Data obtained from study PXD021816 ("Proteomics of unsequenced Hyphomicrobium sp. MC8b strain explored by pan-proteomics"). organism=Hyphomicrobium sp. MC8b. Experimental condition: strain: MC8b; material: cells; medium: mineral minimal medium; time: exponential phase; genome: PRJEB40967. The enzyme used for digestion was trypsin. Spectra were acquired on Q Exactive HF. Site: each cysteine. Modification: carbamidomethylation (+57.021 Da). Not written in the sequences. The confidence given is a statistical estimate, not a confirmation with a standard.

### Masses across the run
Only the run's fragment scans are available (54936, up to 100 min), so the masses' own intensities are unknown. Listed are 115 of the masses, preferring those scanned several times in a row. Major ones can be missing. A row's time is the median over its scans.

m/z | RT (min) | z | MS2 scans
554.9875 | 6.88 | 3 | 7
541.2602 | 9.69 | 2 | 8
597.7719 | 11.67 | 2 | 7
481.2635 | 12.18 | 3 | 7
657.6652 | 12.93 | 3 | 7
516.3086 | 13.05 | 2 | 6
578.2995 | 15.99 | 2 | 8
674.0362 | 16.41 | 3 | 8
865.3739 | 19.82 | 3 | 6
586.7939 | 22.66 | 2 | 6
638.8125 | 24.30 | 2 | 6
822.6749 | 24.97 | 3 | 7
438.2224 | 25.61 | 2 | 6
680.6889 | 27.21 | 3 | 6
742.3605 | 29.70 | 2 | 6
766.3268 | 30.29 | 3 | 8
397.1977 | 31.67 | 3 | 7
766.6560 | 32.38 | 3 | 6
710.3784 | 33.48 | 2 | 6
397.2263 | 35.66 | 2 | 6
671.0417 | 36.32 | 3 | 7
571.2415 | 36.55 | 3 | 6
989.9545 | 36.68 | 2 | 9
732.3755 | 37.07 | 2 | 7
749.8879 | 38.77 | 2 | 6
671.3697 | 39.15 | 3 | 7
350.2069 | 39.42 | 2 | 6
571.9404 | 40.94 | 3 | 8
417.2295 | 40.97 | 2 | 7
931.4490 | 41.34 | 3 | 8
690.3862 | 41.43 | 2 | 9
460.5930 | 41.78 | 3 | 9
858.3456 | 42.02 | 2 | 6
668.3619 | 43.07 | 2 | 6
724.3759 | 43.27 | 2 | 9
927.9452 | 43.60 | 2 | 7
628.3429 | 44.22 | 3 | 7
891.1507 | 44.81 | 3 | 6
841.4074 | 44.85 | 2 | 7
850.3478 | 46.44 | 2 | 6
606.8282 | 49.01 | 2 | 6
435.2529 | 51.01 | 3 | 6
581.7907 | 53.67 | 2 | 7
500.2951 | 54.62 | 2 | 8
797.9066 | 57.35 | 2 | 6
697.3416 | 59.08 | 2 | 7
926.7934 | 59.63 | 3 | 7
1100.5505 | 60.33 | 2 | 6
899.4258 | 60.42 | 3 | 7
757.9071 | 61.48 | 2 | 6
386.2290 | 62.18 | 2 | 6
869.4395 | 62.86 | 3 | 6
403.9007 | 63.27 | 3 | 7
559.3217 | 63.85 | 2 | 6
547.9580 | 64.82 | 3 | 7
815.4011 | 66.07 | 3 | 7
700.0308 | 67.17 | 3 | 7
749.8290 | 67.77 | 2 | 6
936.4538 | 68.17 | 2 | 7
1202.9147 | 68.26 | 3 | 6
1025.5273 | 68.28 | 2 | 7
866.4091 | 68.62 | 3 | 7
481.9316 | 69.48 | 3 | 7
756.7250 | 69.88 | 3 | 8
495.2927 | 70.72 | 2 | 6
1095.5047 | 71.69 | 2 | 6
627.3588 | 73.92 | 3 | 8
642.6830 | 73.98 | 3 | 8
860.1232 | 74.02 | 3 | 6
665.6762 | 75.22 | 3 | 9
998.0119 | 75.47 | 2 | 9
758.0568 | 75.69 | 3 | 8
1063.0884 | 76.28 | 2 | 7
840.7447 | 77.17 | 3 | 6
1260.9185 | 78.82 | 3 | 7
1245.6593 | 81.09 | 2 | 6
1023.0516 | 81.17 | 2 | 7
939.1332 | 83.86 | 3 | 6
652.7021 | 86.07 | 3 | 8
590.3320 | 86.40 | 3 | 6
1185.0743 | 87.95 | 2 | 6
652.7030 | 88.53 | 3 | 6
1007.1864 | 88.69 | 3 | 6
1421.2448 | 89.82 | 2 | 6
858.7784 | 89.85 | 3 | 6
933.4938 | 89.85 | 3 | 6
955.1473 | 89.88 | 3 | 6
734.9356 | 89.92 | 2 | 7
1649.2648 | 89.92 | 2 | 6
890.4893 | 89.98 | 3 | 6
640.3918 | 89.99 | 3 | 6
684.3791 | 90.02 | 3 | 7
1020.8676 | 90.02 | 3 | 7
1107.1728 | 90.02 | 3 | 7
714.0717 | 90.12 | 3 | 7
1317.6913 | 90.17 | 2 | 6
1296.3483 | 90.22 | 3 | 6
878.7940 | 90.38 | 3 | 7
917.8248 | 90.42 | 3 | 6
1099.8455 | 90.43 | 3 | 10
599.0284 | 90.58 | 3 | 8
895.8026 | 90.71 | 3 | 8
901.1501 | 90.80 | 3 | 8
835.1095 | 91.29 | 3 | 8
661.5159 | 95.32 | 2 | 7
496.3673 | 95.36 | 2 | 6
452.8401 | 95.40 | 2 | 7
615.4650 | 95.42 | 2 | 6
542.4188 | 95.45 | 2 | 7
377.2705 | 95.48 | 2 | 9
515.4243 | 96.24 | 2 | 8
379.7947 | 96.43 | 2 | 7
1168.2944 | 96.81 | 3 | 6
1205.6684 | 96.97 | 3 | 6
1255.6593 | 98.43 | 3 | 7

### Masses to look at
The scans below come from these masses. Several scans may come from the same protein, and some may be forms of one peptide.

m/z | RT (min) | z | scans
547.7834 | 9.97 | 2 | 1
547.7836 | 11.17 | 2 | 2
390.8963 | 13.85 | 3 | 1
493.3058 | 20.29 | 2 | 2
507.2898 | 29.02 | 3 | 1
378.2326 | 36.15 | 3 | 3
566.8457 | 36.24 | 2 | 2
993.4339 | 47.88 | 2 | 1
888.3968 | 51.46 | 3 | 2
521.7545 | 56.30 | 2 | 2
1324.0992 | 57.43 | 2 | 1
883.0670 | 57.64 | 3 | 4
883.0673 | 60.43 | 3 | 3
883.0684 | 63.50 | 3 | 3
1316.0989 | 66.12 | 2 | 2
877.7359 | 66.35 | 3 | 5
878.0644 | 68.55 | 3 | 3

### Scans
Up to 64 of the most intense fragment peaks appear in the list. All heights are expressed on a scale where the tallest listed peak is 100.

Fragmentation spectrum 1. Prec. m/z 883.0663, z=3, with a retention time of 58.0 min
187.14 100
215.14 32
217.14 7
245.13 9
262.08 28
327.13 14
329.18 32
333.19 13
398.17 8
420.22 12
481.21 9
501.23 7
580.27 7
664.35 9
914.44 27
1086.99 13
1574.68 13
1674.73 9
Possible sequences:
* TINM[Oxidation]PNDATVEDCKQSYMLSWK	90%
Source protein: Vitamin B12-dependent ribonucleotide reductase (SAMN04488557_1937, A0A1I7NFM8, Hyphomicrobium facile)
Annotation: [(187.14, "a_2"), (215.14, "b_2"), (217.14, "internal ML-CO"), (245.13, "internal ML"), (262.08, "internal NM[Oxidation]"), (327.13, "internal PND"), (329.18, "b_3"), (333.19, "y_2"), (420.22, "y_3"), (664.35, "y_5"), (914.44, "y_7"), (1574.68, "y_12")]

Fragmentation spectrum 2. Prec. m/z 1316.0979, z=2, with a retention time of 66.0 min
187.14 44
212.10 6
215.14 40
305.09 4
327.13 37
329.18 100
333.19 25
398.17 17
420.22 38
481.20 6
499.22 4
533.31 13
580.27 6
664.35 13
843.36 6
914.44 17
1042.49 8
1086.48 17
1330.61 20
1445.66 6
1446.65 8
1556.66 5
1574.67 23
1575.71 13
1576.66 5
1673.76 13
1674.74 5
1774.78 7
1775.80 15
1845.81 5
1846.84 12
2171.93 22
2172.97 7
Relative to scan 1, the neutral mass is about 16.00 Da lighter. Recurring here: that scan's b_2, b_3, y_2, y_3, y_5, y_7 and y_12.
Possible sequences:
* TINMPNDATVEDCKQSYMLSWK	99%
Source protein: Vitamin B12-dependent ribonucleotide reductase (SAMN04488557_1937, A0A1I7NFM8, Hyphomicrobium facile)
Annotation: [(187.14, "a_2"), (212.10, "internal PN"), (215.14, "b_2"), (327.13, "internal PND"), (329.18, "b_3"), (333.19, "y_2"), (398.17, "internal PNDA"), (420.22, "y_3"), (533.31, "y_4"), (664.35, "y_5"), (914.44, "y_7"), (1042.49, "y_8"), (1086.48, "y_18++"), (1330.61, "y_10"), (1445.66, "y_11"), (1446.65, "y_11 13C"), (1556.66, "y_12-H2O"), (1574.67, "y_12"), (1673.76, "y_13"), (1774.78, "y_14"), (1775.80, "y_14 13C")]

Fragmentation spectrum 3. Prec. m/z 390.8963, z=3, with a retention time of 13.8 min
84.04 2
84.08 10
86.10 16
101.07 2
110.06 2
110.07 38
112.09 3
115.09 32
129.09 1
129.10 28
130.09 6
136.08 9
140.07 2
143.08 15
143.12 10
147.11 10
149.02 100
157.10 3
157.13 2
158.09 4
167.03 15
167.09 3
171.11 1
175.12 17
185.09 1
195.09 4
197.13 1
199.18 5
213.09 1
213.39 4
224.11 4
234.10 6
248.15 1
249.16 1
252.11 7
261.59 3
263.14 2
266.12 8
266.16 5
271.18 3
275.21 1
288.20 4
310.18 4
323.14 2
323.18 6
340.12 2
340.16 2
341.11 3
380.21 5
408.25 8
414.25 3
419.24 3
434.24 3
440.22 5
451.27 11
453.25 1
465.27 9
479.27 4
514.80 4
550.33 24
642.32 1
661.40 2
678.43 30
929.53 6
Possible sequences:
* AAVGGHKVYLR	99%
Source protein: Vitamin B12-dependent ribonucleotide reductase (SAMN04488557_1937, A0A1I7NFM8, Hyphomicrobium facile)
Annotation: [(84.08, "imm K-NH3"), (86.10, "imm L/I"), (110.07, "imm H"), (112.09, "imm R-NH3"), (115.09, "a_2"), (129.10, "internal VG-CO"), (136.08, "imm Y"), (143.08, "b_2"), (143.12, "internal AV-CO"), (157.10, "internal VG"), (158.09, "y_1-NH3"), (167.09, "internal GH-CO"), (171.11, "internal AV"), (175.12, "y_1"), (195.09, "internal GH"), (252.11, "internal GGH"), (263.14, "internal VY"), (266.16, "internal HK"), (271.18, "y_2-NH3"), (288.20, "y_2"), (323.18, "internal GHK"), (380.21, "internal GGHK"), (408.25, "y_6++"), (434.24, "y_3-NH3"), (451.27, "y_3"), (465.27, "y_8++"), (514.80, "y_9++"), (550.33, "y_4"), (661.40, "y_5-NH3"), (678.43, "y_5"), (929.53, "y_8")]

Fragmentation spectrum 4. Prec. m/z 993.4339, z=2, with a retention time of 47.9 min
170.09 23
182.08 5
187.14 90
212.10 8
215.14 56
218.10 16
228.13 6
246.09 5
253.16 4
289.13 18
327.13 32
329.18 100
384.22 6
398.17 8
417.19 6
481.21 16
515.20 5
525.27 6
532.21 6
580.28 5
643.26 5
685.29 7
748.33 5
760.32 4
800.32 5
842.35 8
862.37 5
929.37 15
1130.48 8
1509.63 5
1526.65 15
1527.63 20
Compared with scan 2, this peptide measures about 645.33 Da lighter. Shared peaks include scan 2's b_2 and b_3. Shifted by that mass: that scan's y_10 to 685.29 (y_5 here), y_11 to 800.32 (y_6 here).
Possible sequences:
* TINMPNDATVEDCKQSY	99%
Source protein: Vitamin B12-dependent ribonucleotide reductase (SAMN04488557_1937, A0A1I7NFM8, Hyphomicrobium facile)
Annotation: [(182.08, "y_1"), (187.14, "a_2"), (212.10, "internal PN"), (215.14, "b_2"), (218.10, "internal NM-CO"), (228.13, "internal IN"), (246.09, "internal NM"), (289.13, "internal CK"), (327.13, "internal PND"), (329.18, "b_3"), (398.17, "internal PNDA"), (417.19, "internal CKQ"), (525.27, "y_4"), (532.21, "internal DCKQ"), (685.29, "y_5"), (800.32, "y_6"), (929.37, "y_7"), (1509.63, "y_13-NH3"), (1526.65, "y_13")]

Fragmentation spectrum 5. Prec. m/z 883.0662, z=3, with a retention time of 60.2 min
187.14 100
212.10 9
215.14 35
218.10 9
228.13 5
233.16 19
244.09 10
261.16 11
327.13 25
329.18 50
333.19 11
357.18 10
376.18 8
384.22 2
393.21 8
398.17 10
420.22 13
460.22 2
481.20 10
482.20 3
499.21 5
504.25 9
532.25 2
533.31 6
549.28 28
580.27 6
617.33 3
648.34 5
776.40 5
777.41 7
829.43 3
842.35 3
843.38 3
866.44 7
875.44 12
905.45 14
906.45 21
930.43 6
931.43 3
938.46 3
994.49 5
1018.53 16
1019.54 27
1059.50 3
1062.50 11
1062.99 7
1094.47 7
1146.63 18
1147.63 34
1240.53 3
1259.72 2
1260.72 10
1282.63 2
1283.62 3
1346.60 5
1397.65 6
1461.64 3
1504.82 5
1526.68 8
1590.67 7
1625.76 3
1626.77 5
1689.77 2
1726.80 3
The same precursor as scan 1, but 2 min later. A modification may sit on another residue here, which would move the fragments between the two sites. Shared peaks include scan 1's b_2, b_3, y_2 and y_3.
Possible sequences:
* TINMPNDATVEDCKQSYM[Oxidation]LSWK	99%
Source protein: Vitamin B12-dependent ribonucleotide reductase (SAMN04488557_1937, A0A1I7NFM8, Hyphomicrobium facile)
Annotation: [(187.14, "a_2"), (215.14, "b_2"), (327.13, "internal PND"), (329.18, "b_3"), (333.19, "y_2"), (398.17, "internal PNDA"), (420.22, "y_3"), (460.22, "b_4"), (499.21, "internal PNDAT"), (533.31, "y_4"), (866.44, "y_7-CH4SO"), (930.43, "y_7"), (931.43, "y_15++"), (994.49, "y_8-CH4SO"), (1094.47, "y_18++"), (1282.63, "y_10-CH4SO"), (1346.60, "y_10"), (1397.65, "y_11-CH4SO"), (1461.64, "y_11"), (1526.68, "y_12-CH4SO"), (1590.67, "y_12"), (1625.76, "y_13-CH4SO"), (1626.77, "y_13-CH4SO 13C"), (1689.77, "y_13"), (1726.80, "y_14-CH4SO")]

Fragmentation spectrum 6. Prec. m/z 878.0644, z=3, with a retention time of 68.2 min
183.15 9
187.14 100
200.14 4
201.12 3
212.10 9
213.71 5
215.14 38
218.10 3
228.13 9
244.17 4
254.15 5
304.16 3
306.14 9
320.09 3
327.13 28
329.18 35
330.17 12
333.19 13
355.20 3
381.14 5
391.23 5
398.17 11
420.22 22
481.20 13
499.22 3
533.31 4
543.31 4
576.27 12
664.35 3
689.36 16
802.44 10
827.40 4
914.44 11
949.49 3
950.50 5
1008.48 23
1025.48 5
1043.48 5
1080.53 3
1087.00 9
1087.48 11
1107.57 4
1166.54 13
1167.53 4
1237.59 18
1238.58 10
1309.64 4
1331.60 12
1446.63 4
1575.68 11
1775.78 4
Against scan 2, the neutral mass is about 0.99 Da heavier. The peaks in common include that scan's b_2, b_3, y_2, y_3, y_4, y_5 and y_7. Shifted by that mass: scan 2's y_8 to 1043.48, y_10 to 1331.60, y_11 to 1446.63, y_12 to 1575.68, y_14 to 1775.78.
Possible sequences:
* TINMPNDATVEDCKQ[Deamidated]SYMLSWK	99%
Source protein: Vitamin B12-dependent ribonucleotide reductase (SAMN04488557_1937, A0A1I7NFM8, Hyphomicrobium facile)
Annotation: [(187.14, "a_2"), (200.14, "internal IN-CO"), (201.12, "internal TV"), (212.10, "internal PN"), (215.14, "b_2"), (228.13, "internal IN"), (327.13, "internal PND"), (329.18, "b_3"), (330.17, "internal TVE"), (333.19, "y_2"), (398.17, "internal PNDA"), (420.22, "y_3"), (499.22, "internal PNDAT"), (533.31, "y_4"), (664.35, "y_5"), (827.40, "y_6"), (914.44, "y_7"), (1025.48, "y_8-H2O"), (1043.48, "y_8"), (1087.00, "y_18++"), (1331.60, "y_10"), (1446.63, "y_11"), (1575.68, "y_12"), (1775.78, "y_14")]

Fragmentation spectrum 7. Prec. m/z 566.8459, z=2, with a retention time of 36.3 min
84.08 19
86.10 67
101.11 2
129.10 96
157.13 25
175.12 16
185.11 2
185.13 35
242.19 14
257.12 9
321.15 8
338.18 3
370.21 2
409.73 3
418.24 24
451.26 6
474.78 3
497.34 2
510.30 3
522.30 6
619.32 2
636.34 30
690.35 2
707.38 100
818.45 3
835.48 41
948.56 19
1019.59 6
Possible sequences:
* LALKANALYR	99%
Source protein: Vitamin B12-dependent ribonucleotide reductase (SAMN04488557_1937, A0A1I7NFM8, Hyphomicrobium facile)
Annotation: [(84.08, "imm K-NH3"), (86.10, "imm L/I"), (101.11, "imm K"), (157.13, "a_2"), (175.12, "y_1"), (185.13, "b_2"), (242.19, "internal LK"), (257.12, "internal ANA"), (321.15, "y_2-NH3"), (338.18, "y_2"), (370.21, "internal ANAL"), (409.73, "y_7-NH3++"), (418.24, "y_7++"), (451.26, "y_3"), (474.78, "y_8++"), (497.34, "b_5"), (510.30, "y_9++"), (522.30, "y_4"), (619.32, "y_5-NH3"), (636.34, "y_5"), (690.35, "y_6-NH3"), (707.38, "y_6"), (818.45, "y_7-NH3"), (835.48, "y_7"), (948.56, "y_8"), (1019.59, "y_9")]

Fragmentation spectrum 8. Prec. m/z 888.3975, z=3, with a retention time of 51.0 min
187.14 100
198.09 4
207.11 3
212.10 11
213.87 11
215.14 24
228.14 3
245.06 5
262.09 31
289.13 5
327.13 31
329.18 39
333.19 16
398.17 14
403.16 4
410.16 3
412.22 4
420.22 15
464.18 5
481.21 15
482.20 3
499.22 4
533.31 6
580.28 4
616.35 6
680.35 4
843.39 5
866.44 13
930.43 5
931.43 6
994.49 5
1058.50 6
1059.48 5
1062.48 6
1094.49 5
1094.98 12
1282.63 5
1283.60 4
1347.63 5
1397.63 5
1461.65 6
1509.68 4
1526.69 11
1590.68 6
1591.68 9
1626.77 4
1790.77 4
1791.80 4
Compared with scan 1, this peptide measures about 15.99 Da heavier. The peaks in common include that scan's b_2, b_3, y_2 and y_3. Shifted by that mass: scan 1's y_5 to 680.35, y_7 to 930.43, y_12 to 1590.68.
Possible sequences:
* TINM[Oxidation]PNDATVEDCKQSYM[Oxidation]LSWK	99%
Source protein: Vitamin B12-dependent ribonucleotide reductase (SAMN04488557_1937, A0A1I7NFM8, Hyphomicrobium facile)
Annotation: [(187.14, "a_2"), (212.10, "internal PN"), (215.14, "b_2"), (228.14, "internal IN"), (262.09, "internal NM[Oxidation]"), (289.13, "internal CK"), (327.13, "internal PND"), (329.18, "b_3"), (333.19, "y_2"), (398.17, "internal PNDA"), (412.22, "b_4-CH4SO"), (420.22, "y_3"), (499.22, "internal PNDAT"), (533.31, "y_4"), (616.35, "y_5-CH4SO"), (680.35, "y_5"), (843.39, "y_6"), (866.44, "y_7-CH4SO"), (930.43, "y_7"), (931.43, "y_15++"), (1058.50, "y_8"), (1094.49, "y_18++"), (1282.63, "y_10-CH4SO"), (1461.65, "y_11"), (1526.69, "y_12-CH4SO"), (1590.68, "y_12"), (1591.68, "y_12 13C")]

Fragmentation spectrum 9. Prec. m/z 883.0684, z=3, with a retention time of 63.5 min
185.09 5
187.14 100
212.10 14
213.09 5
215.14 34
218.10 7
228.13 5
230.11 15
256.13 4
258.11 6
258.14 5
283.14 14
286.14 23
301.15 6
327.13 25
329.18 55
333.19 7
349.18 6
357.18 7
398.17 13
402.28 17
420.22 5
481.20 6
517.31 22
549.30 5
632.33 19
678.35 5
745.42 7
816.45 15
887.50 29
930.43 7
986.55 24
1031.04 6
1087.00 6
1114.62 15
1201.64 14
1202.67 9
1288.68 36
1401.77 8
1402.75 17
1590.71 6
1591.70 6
Possible sequences:
* TINMPNDATVEDCKQSYM[Oxidation]LSWK	25%
* TINMPNDATVEDCKQSYMLSW[Oxidation]K	10%
Source protein: Vitamin B12-dependent ribonucleotide reductase (SAMN04488557_1937, A0A1I7NFM8, Hyphomicrobium facile), if the peptide is right
Annotation (top candidate): [(187.14, "a_2"), (215.14, "b_2"), (327.13, "internal PND"), (329.18, "b_3"), (333.19, "y_2"), (398.17, "internal PNDA"), (420.22, "y_3"), (930.43, "y_7"), (1590.71, "y_12"), (1591.70, "y_12 13C")]

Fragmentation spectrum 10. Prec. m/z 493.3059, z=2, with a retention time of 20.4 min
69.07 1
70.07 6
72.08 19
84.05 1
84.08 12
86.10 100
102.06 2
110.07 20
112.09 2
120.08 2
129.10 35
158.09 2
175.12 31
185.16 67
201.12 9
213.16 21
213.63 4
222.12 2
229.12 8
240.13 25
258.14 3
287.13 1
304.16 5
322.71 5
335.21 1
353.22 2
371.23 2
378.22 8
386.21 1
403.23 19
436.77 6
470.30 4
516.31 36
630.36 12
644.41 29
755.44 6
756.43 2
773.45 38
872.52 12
Possible sequences:
* IVEKIVER	99%
Source protein: Vitamin B12-dependent ribonucleotide reductase (SAMN04488557_1937, A0A1I7NFM8, Hyphomicrobium facile)
Annotation: [(72.08, "imm V"), (84.05, "imm E-H2O"), (84.08, "imm K-NH3"), (86.10, "imm L/I"), (102.06, "imm E"), (112.09, "imm R-NH3"), (158.09, "y_1-NH3"), (175.12, "y_1"), (185.16, "a_2"), (201.12, "internal VE-CO"), (213.16, "b_2"), (229.12, "internal VE"), (287.13, "y_2-NH3"), (304.16, "y_2"), (322.71, "y_5++"), (353.22, "internal EKI-H2O"), (371.23, "internal EKI"), (378.22, "y_6-H2O++"), (386.21, "y_3-NH3"), (403.23, "y_3"), (436.77, "y_7++"), (470.30, "b_4"), (516.31, "y_4"), (644.41, "y_5"), (755.44, "y_6-H2O"), (773.45, "y_6"), (872.52, "y_7")]

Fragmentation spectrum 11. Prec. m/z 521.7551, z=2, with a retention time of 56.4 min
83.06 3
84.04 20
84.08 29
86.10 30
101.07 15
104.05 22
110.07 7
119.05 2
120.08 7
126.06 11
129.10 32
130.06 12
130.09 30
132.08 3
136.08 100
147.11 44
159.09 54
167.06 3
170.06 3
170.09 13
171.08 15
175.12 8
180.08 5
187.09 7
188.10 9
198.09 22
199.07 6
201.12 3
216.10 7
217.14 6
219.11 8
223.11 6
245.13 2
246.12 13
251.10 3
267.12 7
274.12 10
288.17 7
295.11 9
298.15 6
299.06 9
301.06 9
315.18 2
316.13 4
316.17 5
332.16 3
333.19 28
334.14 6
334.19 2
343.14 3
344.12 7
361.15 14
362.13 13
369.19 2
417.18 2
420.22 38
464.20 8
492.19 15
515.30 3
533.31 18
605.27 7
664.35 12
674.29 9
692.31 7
Against scan 2, this peptide measures about 1588.69 Da lighter. The peaks in common include scan 2's y_2, y_3, y_4 and y_5.
Possible sequences:
* QSYMLSWK	99%
Source protein: Vitamin B12-dependent ribonucleotide reductase (SAMN04488557_1937, A0A1I7NFM8, Hyphomicrobium facile)
Annotation: [(84.04, "imm Q-NH3"), (84.08, "imm K-NH3"), (86.10, "imm L/I"), (101.07, "a_1"), (104.05, "imm M"), (129.10, "y_1-H2O"), (130.09, "y_1-NH3"), (136.08, "imm Y"), (147.11, "y_1"), (159.09, "imm W"), (188.10, "a_2"), (198.09, "b_2-H2O"), (199.07, "b_2-NH3"), (201.12, "internal LS"), (216.10, "b_2"), (217.14, "internal ML-CO"), (223.11, "internal SY-CO"), (245.13, "internal ML"), (246.12, "internal SW-CO"), (251.10, "internal SY"), (267.12, "internal YM-CO"), (274.12, "internal SW"), (295.11, "internal YM"), (315.18, "y_2-H2O"), (316.17, "y_2-NH3"), (332.16, "internal MLS"), (333.19, "y_2"), (361.15, "b_3-H2O"), (362.13, "b_3-NH3"), (420.22, "y_3"), (492.19, "b_4-H2O"), (515.30, "y_4-H2O"), (533.31, "y_4"), (605.27, "b_5-H2O"), (664.35, "y_5"), (692.31, "b_6-H2O")]

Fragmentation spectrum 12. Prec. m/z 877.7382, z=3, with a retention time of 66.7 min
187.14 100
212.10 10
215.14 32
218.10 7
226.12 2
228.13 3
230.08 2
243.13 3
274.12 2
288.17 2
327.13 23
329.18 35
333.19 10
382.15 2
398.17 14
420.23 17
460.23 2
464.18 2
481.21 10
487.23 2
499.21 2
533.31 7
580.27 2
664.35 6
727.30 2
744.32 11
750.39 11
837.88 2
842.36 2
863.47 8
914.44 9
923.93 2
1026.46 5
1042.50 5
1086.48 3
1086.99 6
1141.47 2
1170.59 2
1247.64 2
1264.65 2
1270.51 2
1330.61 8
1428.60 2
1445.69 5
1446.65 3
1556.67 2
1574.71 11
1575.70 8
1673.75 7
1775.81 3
The same neutral mass as scan 2, at another charge. Recurring here: that scan's y_3, y_4, y_5, y_7, y_8, y_10, y_13 and y_18++.
Possible sequences:
* TINMPNDATVEDCKQSYMLSWK	99%
Source protein: Vitamin B12-dependent ribonucleotide reductase (SAMN04488557_1937, A0A1I7NFM8, Hyphomicrobium facile)
Annotation: [(187.14, "a_2"), (212.10, "internal PN"), (215.14, "b_2"), (228.13, "internal IN"), (230.08, "internal ND"), (274.12, "internal SW"), (327.13, "internal PND"), (329.18, "b_3"), (333.19, "y_2"), (398.17, "internal PNDA"), (420.23, "y_3"), (460.23, "b_4"), (499.21, "internal PNDAT"), (533.31, "y_4"), (664.35, "y_5"), (914.44, "y_7"), (1042.50, "y_8"), (1086.48, "y_18++"), (1170.59, "y_9"), (1330.61, "y_10"), (1556.67, "y_12-H2O"), (1574.71, "y_12"), (1673.75, "y_13")]

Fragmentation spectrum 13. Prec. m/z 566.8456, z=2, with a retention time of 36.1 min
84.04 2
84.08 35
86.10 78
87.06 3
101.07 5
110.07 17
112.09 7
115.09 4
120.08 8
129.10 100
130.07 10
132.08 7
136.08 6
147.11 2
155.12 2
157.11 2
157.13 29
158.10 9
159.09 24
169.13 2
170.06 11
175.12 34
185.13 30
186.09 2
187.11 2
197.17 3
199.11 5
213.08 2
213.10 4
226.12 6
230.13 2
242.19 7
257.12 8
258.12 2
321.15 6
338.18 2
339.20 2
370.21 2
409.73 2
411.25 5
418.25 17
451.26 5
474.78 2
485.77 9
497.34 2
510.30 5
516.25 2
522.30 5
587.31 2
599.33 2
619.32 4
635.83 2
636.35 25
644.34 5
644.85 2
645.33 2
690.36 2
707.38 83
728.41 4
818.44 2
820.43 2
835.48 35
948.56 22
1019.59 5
The same precursor as scan 7 and at about the same time. Shared peaks include scan 7's y_5, y_6, y_7, y_7++, y_8, y_8++, y_9 and y_9++.
Possible sequences:
* LALKANALYR	99%
Source protein: Vitamin B12-dependent ribonucleotide reductase (SAMN04488557_1937, A0A1I7NFM8, Hyphomicrobium facile)
Annotation: [(84.08, "imm K-NH3"), (86.10, "imm L/I"), (87.06, "imm N"), (112.09, "imm R-NH3"), (136.08, "imm Y"), (157.11, "y_1-H2O"), (157.13, "a_2"), (158.10, "y_1-NH3"), (175.12, "y_1"), (185.13, "b_2"), (186.09, "internal AN"), (242.19, "internal LK"), (257.12, "internal ANA"), (321.15, "y_2-NH3"), (338.18, "y_2"), (370.21, "internal ANAL"), (409.73, "y_7-NH3++"), (418.25, "y_7++"), (451.26, "y_3"), (474.78, "y_8++"), (497.34, "b_5"), (510.30, "y_9++"), (522.30, "y_4"), (619.32, "y_5-NH3"), (636.35, "y_5"), (690.36, "y_6-NH3"), (707.38, "y_6"), (835.48, "y_7"), (948.56, "y_8"), (1019.59, "y_9")]

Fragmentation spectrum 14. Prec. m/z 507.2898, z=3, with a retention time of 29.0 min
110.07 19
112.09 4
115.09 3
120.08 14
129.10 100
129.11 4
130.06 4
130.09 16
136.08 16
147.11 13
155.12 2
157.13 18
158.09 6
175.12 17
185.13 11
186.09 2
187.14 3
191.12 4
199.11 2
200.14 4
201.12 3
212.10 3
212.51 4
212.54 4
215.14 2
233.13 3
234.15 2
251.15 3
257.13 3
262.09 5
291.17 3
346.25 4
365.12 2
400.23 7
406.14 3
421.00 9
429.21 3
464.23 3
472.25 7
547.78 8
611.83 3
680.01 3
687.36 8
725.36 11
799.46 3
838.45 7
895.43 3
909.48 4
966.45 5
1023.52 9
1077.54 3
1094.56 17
Relative to scan 7, this peptide measures about 387.17 Da heavier. The peaks in common include that scan's b_2. Moved by the same mass: that scan's y_2 to 725.36 (y_6 here), y_3 to 838.45 (y_7 here), y_4 to 909.48 (y_8 here), y_5 to 1023.52 (y_9 here), y_6 to 1094.56 (y_10 here).
Possible sequences:
* LALKANALYRDGSK	99%
Source protein: Vitamin B12-dependent ribonucleotide reductase (SAMN04488557_1937, A0A1I7NFM8, Hyphomicrobium facile)
Annotation: [(112.09, "imm R-NH3"), (129.10, "y_1-H2O"), (129.11, "imm R"), (130.09, "y_1-NH3"), (136.08, "imm Y"), (147.11, "y_1"), (157.13, "a_2"), (185.13, "b_2"), (234.15, "y_2"), (257.13, "internal ANA"), (291.17, "y_3"), (547.78, "y_10++"), (611.83, "y_11++"), (725.36, "y_6"), (838.45, "y_7"), (909.48, "y_8"), (1023.52, "y_9"), (1077.54, "y_10-NH3"), (1094.56, "y_10")]

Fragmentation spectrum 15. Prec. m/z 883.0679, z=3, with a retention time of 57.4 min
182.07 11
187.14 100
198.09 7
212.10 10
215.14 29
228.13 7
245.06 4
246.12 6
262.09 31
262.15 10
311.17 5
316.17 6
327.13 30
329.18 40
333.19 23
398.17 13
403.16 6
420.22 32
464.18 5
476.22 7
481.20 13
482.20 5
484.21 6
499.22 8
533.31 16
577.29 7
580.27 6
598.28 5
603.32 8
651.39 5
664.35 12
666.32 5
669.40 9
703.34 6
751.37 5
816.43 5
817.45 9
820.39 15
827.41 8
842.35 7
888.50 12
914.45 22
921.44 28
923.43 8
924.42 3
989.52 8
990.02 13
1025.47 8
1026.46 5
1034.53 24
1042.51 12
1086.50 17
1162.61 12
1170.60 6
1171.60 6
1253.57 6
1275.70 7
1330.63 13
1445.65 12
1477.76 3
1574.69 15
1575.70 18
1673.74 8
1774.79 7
The same precursor as scan 1. The peaks in common include scan 1's b_2, b_3, y_2, y_3, y_5, y_7 and y_12.
Possible sequences:
* TINM[Oxidation]PNDATVEDCKQSYMLSWK	99%
Source protein: Vitamin B12-dependent ribonucleotide reductase (SAMN04488557_1937, A0A1I7NFM8, Hyphomicrobium facile)
Annotation: [(187.14, "a_2"), (212.10, "internal PN"), (215.14, "b_2"), (228.13, "internal IN"), (262.09, "internal NM[Oxidation]"), (311.17, "b_3-H2O"), (316.17, "y_2-NH3"), (327.13, "internal PND"), (329.18, "b_3"), (333.19, "y_2"), (398.17, "internal PNDA"), (420.22, "y_3"), (476.22, "b_4"), (499.22, "internal PNDAT"), (533.31, "y_4"), (577.29, "y_9-NH3++"), (598.28, "internal PNDATV"), (664.35, "y_5"), (827.41, "y_6"), (914.45, "y_7"), (923.43, "y_15++"), (1025.47, "y_8-NH3"), (1042.51, "y_8"), (1086.50, "y_18++"), (1170.60, "y_9"), (1171.60, "y_9 13C"), (1253.57, "b_12-CH4SO"), (1330.63, "y_10"), (1445.65, "y_11"), (1574.69, "y_12"), (1575.70, "y_12 13C"), (1673.74, "y_13"), (1774.79, "y_14")]

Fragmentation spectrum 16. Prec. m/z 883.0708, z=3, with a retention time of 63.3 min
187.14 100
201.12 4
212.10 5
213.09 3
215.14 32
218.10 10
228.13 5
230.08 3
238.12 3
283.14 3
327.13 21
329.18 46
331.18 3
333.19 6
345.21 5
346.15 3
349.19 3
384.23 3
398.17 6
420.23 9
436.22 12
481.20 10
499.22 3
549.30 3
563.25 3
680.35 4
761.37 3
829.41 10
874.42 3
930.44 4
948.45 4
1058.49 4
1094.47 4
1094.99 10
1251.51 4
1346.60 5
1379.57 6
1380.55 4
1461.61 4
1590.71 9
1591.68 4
The same precursor as scan 15, but 6 min later. A modification may sit on another residue here, which would move the fragments between the two sites. The peaks in common include scan 15's b_2, b_3, y_2 and y_3.
Possible sequences:
* TINMPNDATVEDCKQSYM[Oxidation]LSWK	75%
* TINMPNDATVEDCKQSYMLSW[Oxidation]K	20%
Source protein: Vitamin B12-dependent ribonucleotide reductase (SAMN04488557_1937, A0A1I7NFM8, Hyphomicrobium facile)
Annotation (top candidate): [(187.14, "a_2"), (201.12, "internal TV"), (212.10, "internal PN"), (215.14, "b_2"), (228.13, "internal IN"), (230.08, "internal ND"), (327.13, "internal PND"), (329.18, "b_3"), (333.19, "y_2"), (398.17, "internal PNDA"), (420.23, "y_3"), (680.35, "y_5"), (930.44, "y_7"), (1058.49, "y_8"), (1094.47, "y_18++"), (1346.60, "y_10"), (1461.61, "b_13"), (1590.71, "y_12")]

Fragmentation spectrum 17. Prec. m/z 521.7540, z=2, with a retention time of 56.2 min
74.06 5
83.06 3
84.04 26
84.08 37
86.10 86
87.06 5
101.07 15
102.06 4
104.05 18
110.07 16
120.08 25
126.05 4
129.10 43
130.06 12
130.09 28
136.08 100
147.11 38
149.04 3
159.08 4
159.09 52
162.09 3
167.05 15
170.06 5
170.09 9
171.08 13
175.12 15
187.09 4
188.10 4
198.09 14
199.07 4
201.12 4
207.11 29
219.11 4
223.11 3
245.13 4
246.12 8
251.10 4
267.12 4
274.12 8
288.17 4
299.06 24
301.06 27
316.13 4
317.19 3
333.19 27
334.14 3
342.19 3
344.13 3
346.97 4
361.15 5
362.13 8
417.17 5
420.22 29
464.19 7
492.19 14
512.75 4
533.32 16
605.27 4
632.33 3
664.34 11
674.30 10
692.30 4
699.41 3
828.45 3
The same precursor as scan 11 and at about the same time. The peaks in common include that scan's y_1, y_2, y_3, y_4 and y_5.
Possible sequences:
* QSYMLSWK	99%
Source protein: Vitamin B12-dependent ribonucleotide reductase (SAMN04488557_1937, A0A1I7NFM8, Hyphomicrobium facile)
Annotation: [(84.04, "imm Q-NH3"), (84.08, "imm K-NH3"), (86.10, "imm L/I"), (101.07, "a_1"), (104.05, "imm M"), (129.10, "y_1-H2O"), (130.09, "y_1-NH3"), (136.08, "imm Y"), (147.11, "y_1"), (159.09, "imm W"), (188.10, "a_2"), (198.09, "b_2-H2O"), (199.07, "b_2-NH3"), (201.12, "internal LS"), (223.11, "internal SY-CO"), (245.13, "internal ML"), (246.12, "internal SW-CO"), (251.10, "internal SY"), (274.12, "internal SW"), (333.19, "y_2"), (361.15, "b_3-H2O"), (362.13, "b_3-NH3"), (420.22, "y_3"), (492.19, "b_4-H2O"), (512.75, "prec-H2O++"), (533.32, "y_4"), (605.27, "b_5-H2O"), (664.34, "y_5"), (692.30, "b_6-H2O")]

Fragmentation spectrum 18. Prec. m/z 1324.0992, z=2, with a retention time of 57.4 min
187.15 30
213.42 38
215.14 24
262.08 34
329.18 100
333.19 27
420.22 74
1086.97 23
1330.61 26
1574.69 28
The same neutral mass as scan 15, in a different charge state and at about the same time. The peaks in common include that scan's b_2, b_3, y_2, y_3, y_10 and y_12.
Possible sequences:
* TINM[Oxidation]PNDATVEDCKQSYMLSWK	90%
Source protein: Vitamin B12-dependent ribonucleotide reductase (SAMN04488557_1937, A0A1I7NFM8, Hyphomicrobium facile)
Annotation: [(187.15, "a_2"), (215.14, "b_2"), (262.08, "internal NM[Oxidation]"), (329.18, "b_3"), (333.19, "y_2"), (420.22, "y_3"), (1330.61, "y_10"), (1574.69, "y_12")]

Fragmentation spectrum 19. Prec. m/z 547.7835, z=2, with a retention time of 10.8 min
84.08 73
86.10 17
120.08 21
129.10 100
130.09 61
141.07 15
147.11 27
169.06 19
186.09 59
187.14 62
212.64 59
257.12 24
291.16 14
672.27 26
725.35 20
Relative to scan 14, the neutral mass is about 425.30 Da lighter. The peaks in common include scan 14's y_1, y_3 and y_6.
Possible sequences:
* ANALYRDGSK	99%
Source protein: Vitamin B12-dependent ribonucleotide reductase (SAMN04488557_1937, A0A1I7NFM8, Hyphomicrobium facile)
Annotation: [(84.08, "imm K-NH3"), (86.10, "imm L/I"), (129.10, "y_1-H2O"), (130.09, "y_1-NH3"), (147.11, "y_1"), (169.06, "b_2-NH3"), (186.09, "b_2"), (257.12, "b_3"), (291.16, "y_3"), (725.35, "y_6")]

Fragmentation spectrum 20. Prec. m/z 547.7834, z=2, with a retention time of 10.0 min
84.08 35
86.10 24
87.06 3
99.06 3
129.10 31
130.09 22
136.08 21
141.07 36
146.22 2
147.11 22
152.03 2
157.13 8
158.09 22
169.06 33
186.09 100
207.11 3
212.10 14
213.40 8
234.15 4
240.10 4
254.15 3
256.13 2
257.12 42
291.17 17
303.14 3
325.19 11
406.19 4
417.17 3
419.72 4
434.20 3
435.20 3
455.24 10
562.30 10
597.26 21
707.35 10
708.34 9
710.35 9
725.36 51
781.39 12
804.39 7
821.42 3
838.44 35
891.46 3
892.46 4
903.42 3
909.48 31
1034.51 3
The same precursor as scan 19. Recurring here: that scan's b_2, b_3, y_1, y_3 and y_6.
Possible sequences:
* ANALYRDGSK	99%
Source protein: Vitamin B12-dependent ribonucleotide reductase (SAMN04488557_1937, A0A1I7NFM8, Hyphomicrobium facile)
Annotation: [(84.08, "imm K-NH3"), (86.10, "imm L/I"), (87.06, "imm N"), (129.10, "y_1-H2O"), (130.09, "y_1-NH3"), (136.08, "imm Y"), (147.11, "y_1"), (158.09, "a_2"), (169.06, "b_2-NH3"), (186.09, "b_2"), (234.15, "y_2"), (240.10, "b_3-NH3"), (257.12, "b_3"), (291.17, "y_3"), (406.19, "y_4"), (419.72, "y_7++"), (435.20, "internal YRD"), (455.24, "y_8++"), (562.30, "y_5"), (707.35, "y_6-H2O"), (708.34, "y_6-NH3"), (725.36, "y_6"), (838.44, "y_7"), (892.46, "y_8-NH3"), (909.48, "y_8")]

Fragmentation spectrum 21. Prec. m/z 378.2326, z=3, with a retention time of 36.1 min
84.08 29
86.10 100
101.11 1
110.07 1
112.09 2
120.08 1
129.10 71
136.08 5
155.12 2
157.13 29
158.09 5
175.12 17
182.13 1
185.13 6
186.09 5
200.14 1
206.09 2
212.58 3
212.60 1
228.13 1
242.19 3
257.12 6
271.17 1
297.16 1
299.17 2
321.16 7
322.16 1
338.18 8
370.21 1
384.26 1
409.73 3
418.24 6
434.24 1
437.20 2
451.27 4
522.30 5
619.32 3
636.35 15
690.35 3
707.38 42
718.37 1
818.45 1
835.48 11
The same neutral mass as scan 13, at another charge and at about the same time. Shared peaks include scan 13's y_1, y_2, y_3, y_4, y_5, y_6, y_7 and y_7++.
Possible sequences:
* LALKANALYR	99%
Source protein: Vitamin B12-dependent ribonucleotide reductase (SAMN04488557_1937, A0A1I7NFM8, Hyphomicrobium facile)
Annotation: [(84.08, "imm K-NH3"), (86.10, "imm L/I"), (101.11, "imm K"), (112.09, "imm R-NH3"), (136.08, "imm Y"), (157.13, "a_2"), (158.09, "y_1-NH3"), (175.12, "y_1"), (185.13, "b_2"), (186.09, "internal AN"), (200.14, "internal KA"), (242.19, "internal LK"), (257.12, "internal ANA"), (299.17, "internal NAL"), (321.16, "y_2-NH3"), (338.18, "y_2"), (370.21, "internal ANAL"), (384.26, "internal ALKA"), (409.73, "y_7-NH3++"), (418.24, "y_7++"), (434.24, "y_3-NH3"), (451.27, "y_3"), (522.30, "y_4"), (619.32, "y_5-NH3"), (636.35, "y_5"), (690.35, "y_6-NH3"), (707.38, "y_6"), (818.45, "y_7-NH3"), (835.48, "y_7")]

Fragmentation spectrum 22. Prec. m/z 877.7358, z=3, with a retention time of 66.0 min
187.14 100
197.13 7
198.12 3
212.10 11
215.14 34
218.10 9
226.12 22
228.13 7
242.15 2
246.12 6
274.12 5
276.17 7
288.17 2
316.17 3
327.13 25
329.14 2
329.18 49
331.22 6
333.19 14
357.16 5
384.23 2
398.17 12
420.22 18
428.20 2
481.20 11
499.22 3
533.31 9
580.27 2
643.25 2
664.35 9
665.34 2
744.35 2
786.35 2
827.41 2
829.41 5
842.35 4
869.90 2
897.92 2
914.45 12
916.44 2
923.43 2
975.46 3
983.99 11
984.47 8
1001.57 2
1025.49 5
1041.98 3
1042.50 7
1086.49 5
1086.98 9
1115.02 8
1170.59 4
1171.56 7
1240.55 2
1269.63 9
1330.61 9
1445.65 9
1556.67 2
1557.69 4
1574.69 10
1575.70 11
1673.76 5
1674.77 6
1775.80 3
The same neutral mass as scan 2, at another charge and at about the same time. Recurring here: that scan's y_5, y_7, y_8, y_10, y_11, y_12, y_13 and y_18++.
Possible sequences:
* TINMPNDATVEDCKQSYMLSWK	99%
Source protein: Vitamin B12-dependent ribonucleotide reductase (SAMN04488557_1937, A0A1I7NFM8, Hyphomicrobium facile)
Annotation: [(187.14, "a_2"), (197.13, "b_2-H2O"), (212.10, "internal PN"), (215.14, "b_2"), (228.13, "internal IN"), (246.12, "internal SW-CO"), (274.12, "internal SW"), (316.17, "y_2-NH3"), (327.13, "internal PND"), (329.18, "b_3"), (333.19, "y_2"), (398.17, "internal PNDA"), (420.22, "y_3"), (499.22, "internal PNDAT"), (533.31, "y_4"), (664.35, "y_5"), (786.35, "b_7"), (827.41, "y_6"), (914.45, "y_7"), (923.43, "y_15++"), (1042.50, "y_8"), (1086.49, "y_18++"), (1170.59, "y_9"), (1330.61, "y_10"), (1445.65, "y_11"), (1556.67, "y_12-H2O"), (1574.69, "y_12"), (1575.70, "y_12 13C"), (1673.76, "y_13"), (1674.77, "y_13 13C")]

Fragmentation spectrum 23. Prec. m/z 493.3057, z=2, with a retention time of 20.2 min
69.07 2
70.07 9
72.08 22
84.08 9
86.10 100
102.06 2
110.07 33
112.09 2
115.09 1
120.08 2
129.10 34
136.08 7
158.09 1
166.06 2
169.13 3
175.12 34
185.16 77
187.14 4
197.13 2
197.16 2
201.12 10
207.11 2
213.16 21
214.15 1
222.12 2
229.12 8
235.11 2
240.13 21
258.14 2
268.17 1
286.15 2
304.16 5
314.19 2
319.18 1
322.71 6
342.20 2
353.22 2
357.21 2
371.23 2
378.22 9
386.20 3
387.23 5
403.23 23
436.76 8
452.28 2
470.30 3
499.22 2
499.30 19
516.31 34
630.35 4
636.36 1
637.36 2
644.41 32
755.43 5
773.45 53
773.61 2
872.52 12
The same precursor as scan 10 and at about the same time. Recurring here: scan 10's y_2, y_3, y_4, y_5, y_5++, y_6, y_7 and y_7++.
Possible sequences:
* IVEKIVER	99%
Source protein: Vitamin B12-dependent ribonucleotide reductase (SAMN04488557_1937, A0A1I7NFM8, Hyphomicrobium facile)
Annotation: [(72.08, "imm V"), (84.08, "imm K-NH3"), (86.10, "imm L/I"), (102.06, "imm E"), (112.09, "imm R-NH3"), (158.09, "y_1-NH3"), (175.12, "y_1"), (185.16, "a_2"), (201.12, "internal VE-CO"), (213.16, "b_2"), (229.12, "internal VE"), (240.13, "internal EK-H2O"), (258.14, "internal EK"), (286.15, "y_2-H2O"), (304.16, "y_2"), (314.19, "y_5-NH3++"), (322.71, "y_5++"), (342.20, "b_3"), (353.22, "internal EKI-H2O"), (357.21, "internal VEK"), (371.23, "internal EKI"), (378.22, "y_6-H2O++"), (386.20, "y_3-NH3"), (387.23, "y_6++"), (403.23, "y_3"), (436.76, "y_7++"), (452.28, "b_4-H2O"), (470.30, "b_4"), (516.31, "y_4"), (644.41, "y_5"), (755.43, "y_6-H2O"), (773.45, "y_6"), (872.52, "y_7")]

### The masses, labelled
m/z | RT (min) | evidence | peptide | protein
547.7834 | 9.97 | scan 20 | ANALYRDGSK | Vitamin B12-dependent ribonucleotide reductase (A0A1I7NFM8)
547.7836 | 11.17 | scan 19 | ANALYRDGSK | Vitamin B12-dependent ribonucleotide reductase (A0A1I7NFM8)
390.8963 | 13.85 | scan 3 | AAVGGHKVYLR | Vitamin B12-dependent ribonucleotide reductase (A0A1I7NFM8)
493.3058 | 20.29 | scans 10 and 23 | IVEKIVER | Vitamin B12-dependent ribonucleotide reductase (A0A1I7NFM8)
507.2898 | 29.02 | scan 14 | LALKANALYRDGSK | Vitamin B12-dependent ribonucleotide reductase (A0A1I7NFM8)
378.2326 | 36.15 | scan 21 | LALKANALYR | Vitamin B12-dependent ribonucleotide reductase (A0A1I7NFM8)
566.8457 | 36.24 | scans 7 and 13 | LALKANALYR | Vitamin B12-dependent ribonucleotide reductase (A0A1I7NFM8)
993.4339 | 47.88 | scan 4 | TINMPNDATVEDCKQSY | Vitamin B12-dependent ribonucleotide reductase (A0A1I7NFM8)
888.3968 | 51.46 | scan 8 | TINM[Oxidation]PNDATVEDCKQSYM[Oxidation]LSWK | Vitamin B12-dependent ribonucleotide reductase (A0A1I7NFM8)
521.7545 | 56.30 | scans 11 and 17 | QSYMLSWK | Vitamin B12-dependent ribonucleotide reductase (A0A1I7NFM8)
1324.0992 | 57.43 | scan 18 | TINM[Oxidation]PNDATVEDCKQSYMLSWK | Vitamin B12-dependent ribonucleotide reductase (A0A1I7NFM8)
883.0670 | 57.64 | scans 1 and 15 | TINM[Oxidation]PNDATVEDCKQSYMLSWK | Vitamin B12-dependent ribonucleotide reductase (A0A1I7NFM8)
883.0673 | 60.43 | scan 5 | TINMPNDATVEDCKQSYM[Oxidation]LSWK | Vitamin B12-dependent ribonucleotide reductase (A0A1I7NFM8)
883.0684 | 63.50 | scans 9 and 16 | TINMPNDATVEDCKQSYM[Oxidation]LSWK (site uncertain) | Vitamin B12-dependent ribonucleotide reductase (A0A1I7NFM8)
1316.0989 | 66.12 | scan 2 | TINMPNDATVEDCKQSYMLSWK | Vitamin B12-dependent ribonucleotide reductase (A0A1I7NFM8)
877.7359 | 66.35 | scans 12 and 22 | TINMPNDATVEDCKQSYMLSWK | Vitamin B12-dependent ribonucleotide reductase (A0A1I7NFM8)
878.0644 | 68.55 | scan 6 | TINMPNDATVEDCKQ[Deamidated]SYMLSWK | Vitamin B12-dependent ribonucleotide reductase (A0A1I7NFM8)

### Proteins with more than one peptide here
- Scans 1, 2, 3, 4, 5, 6, 7, 8, 10, 11, 12, 13, 14, 15, 16, 17, 18, 19, 20, 21, 22 and 23: 8 peptides of Vitamin B12-dependent ribonucleotide reductase (SAMN04488557_1937, A0A1I7NFM8, Hyphomicrobium facile). These scans cover residues 882-917, 957-964 and 991-1001 of its 1253 residues. Scan 9 may belong here too.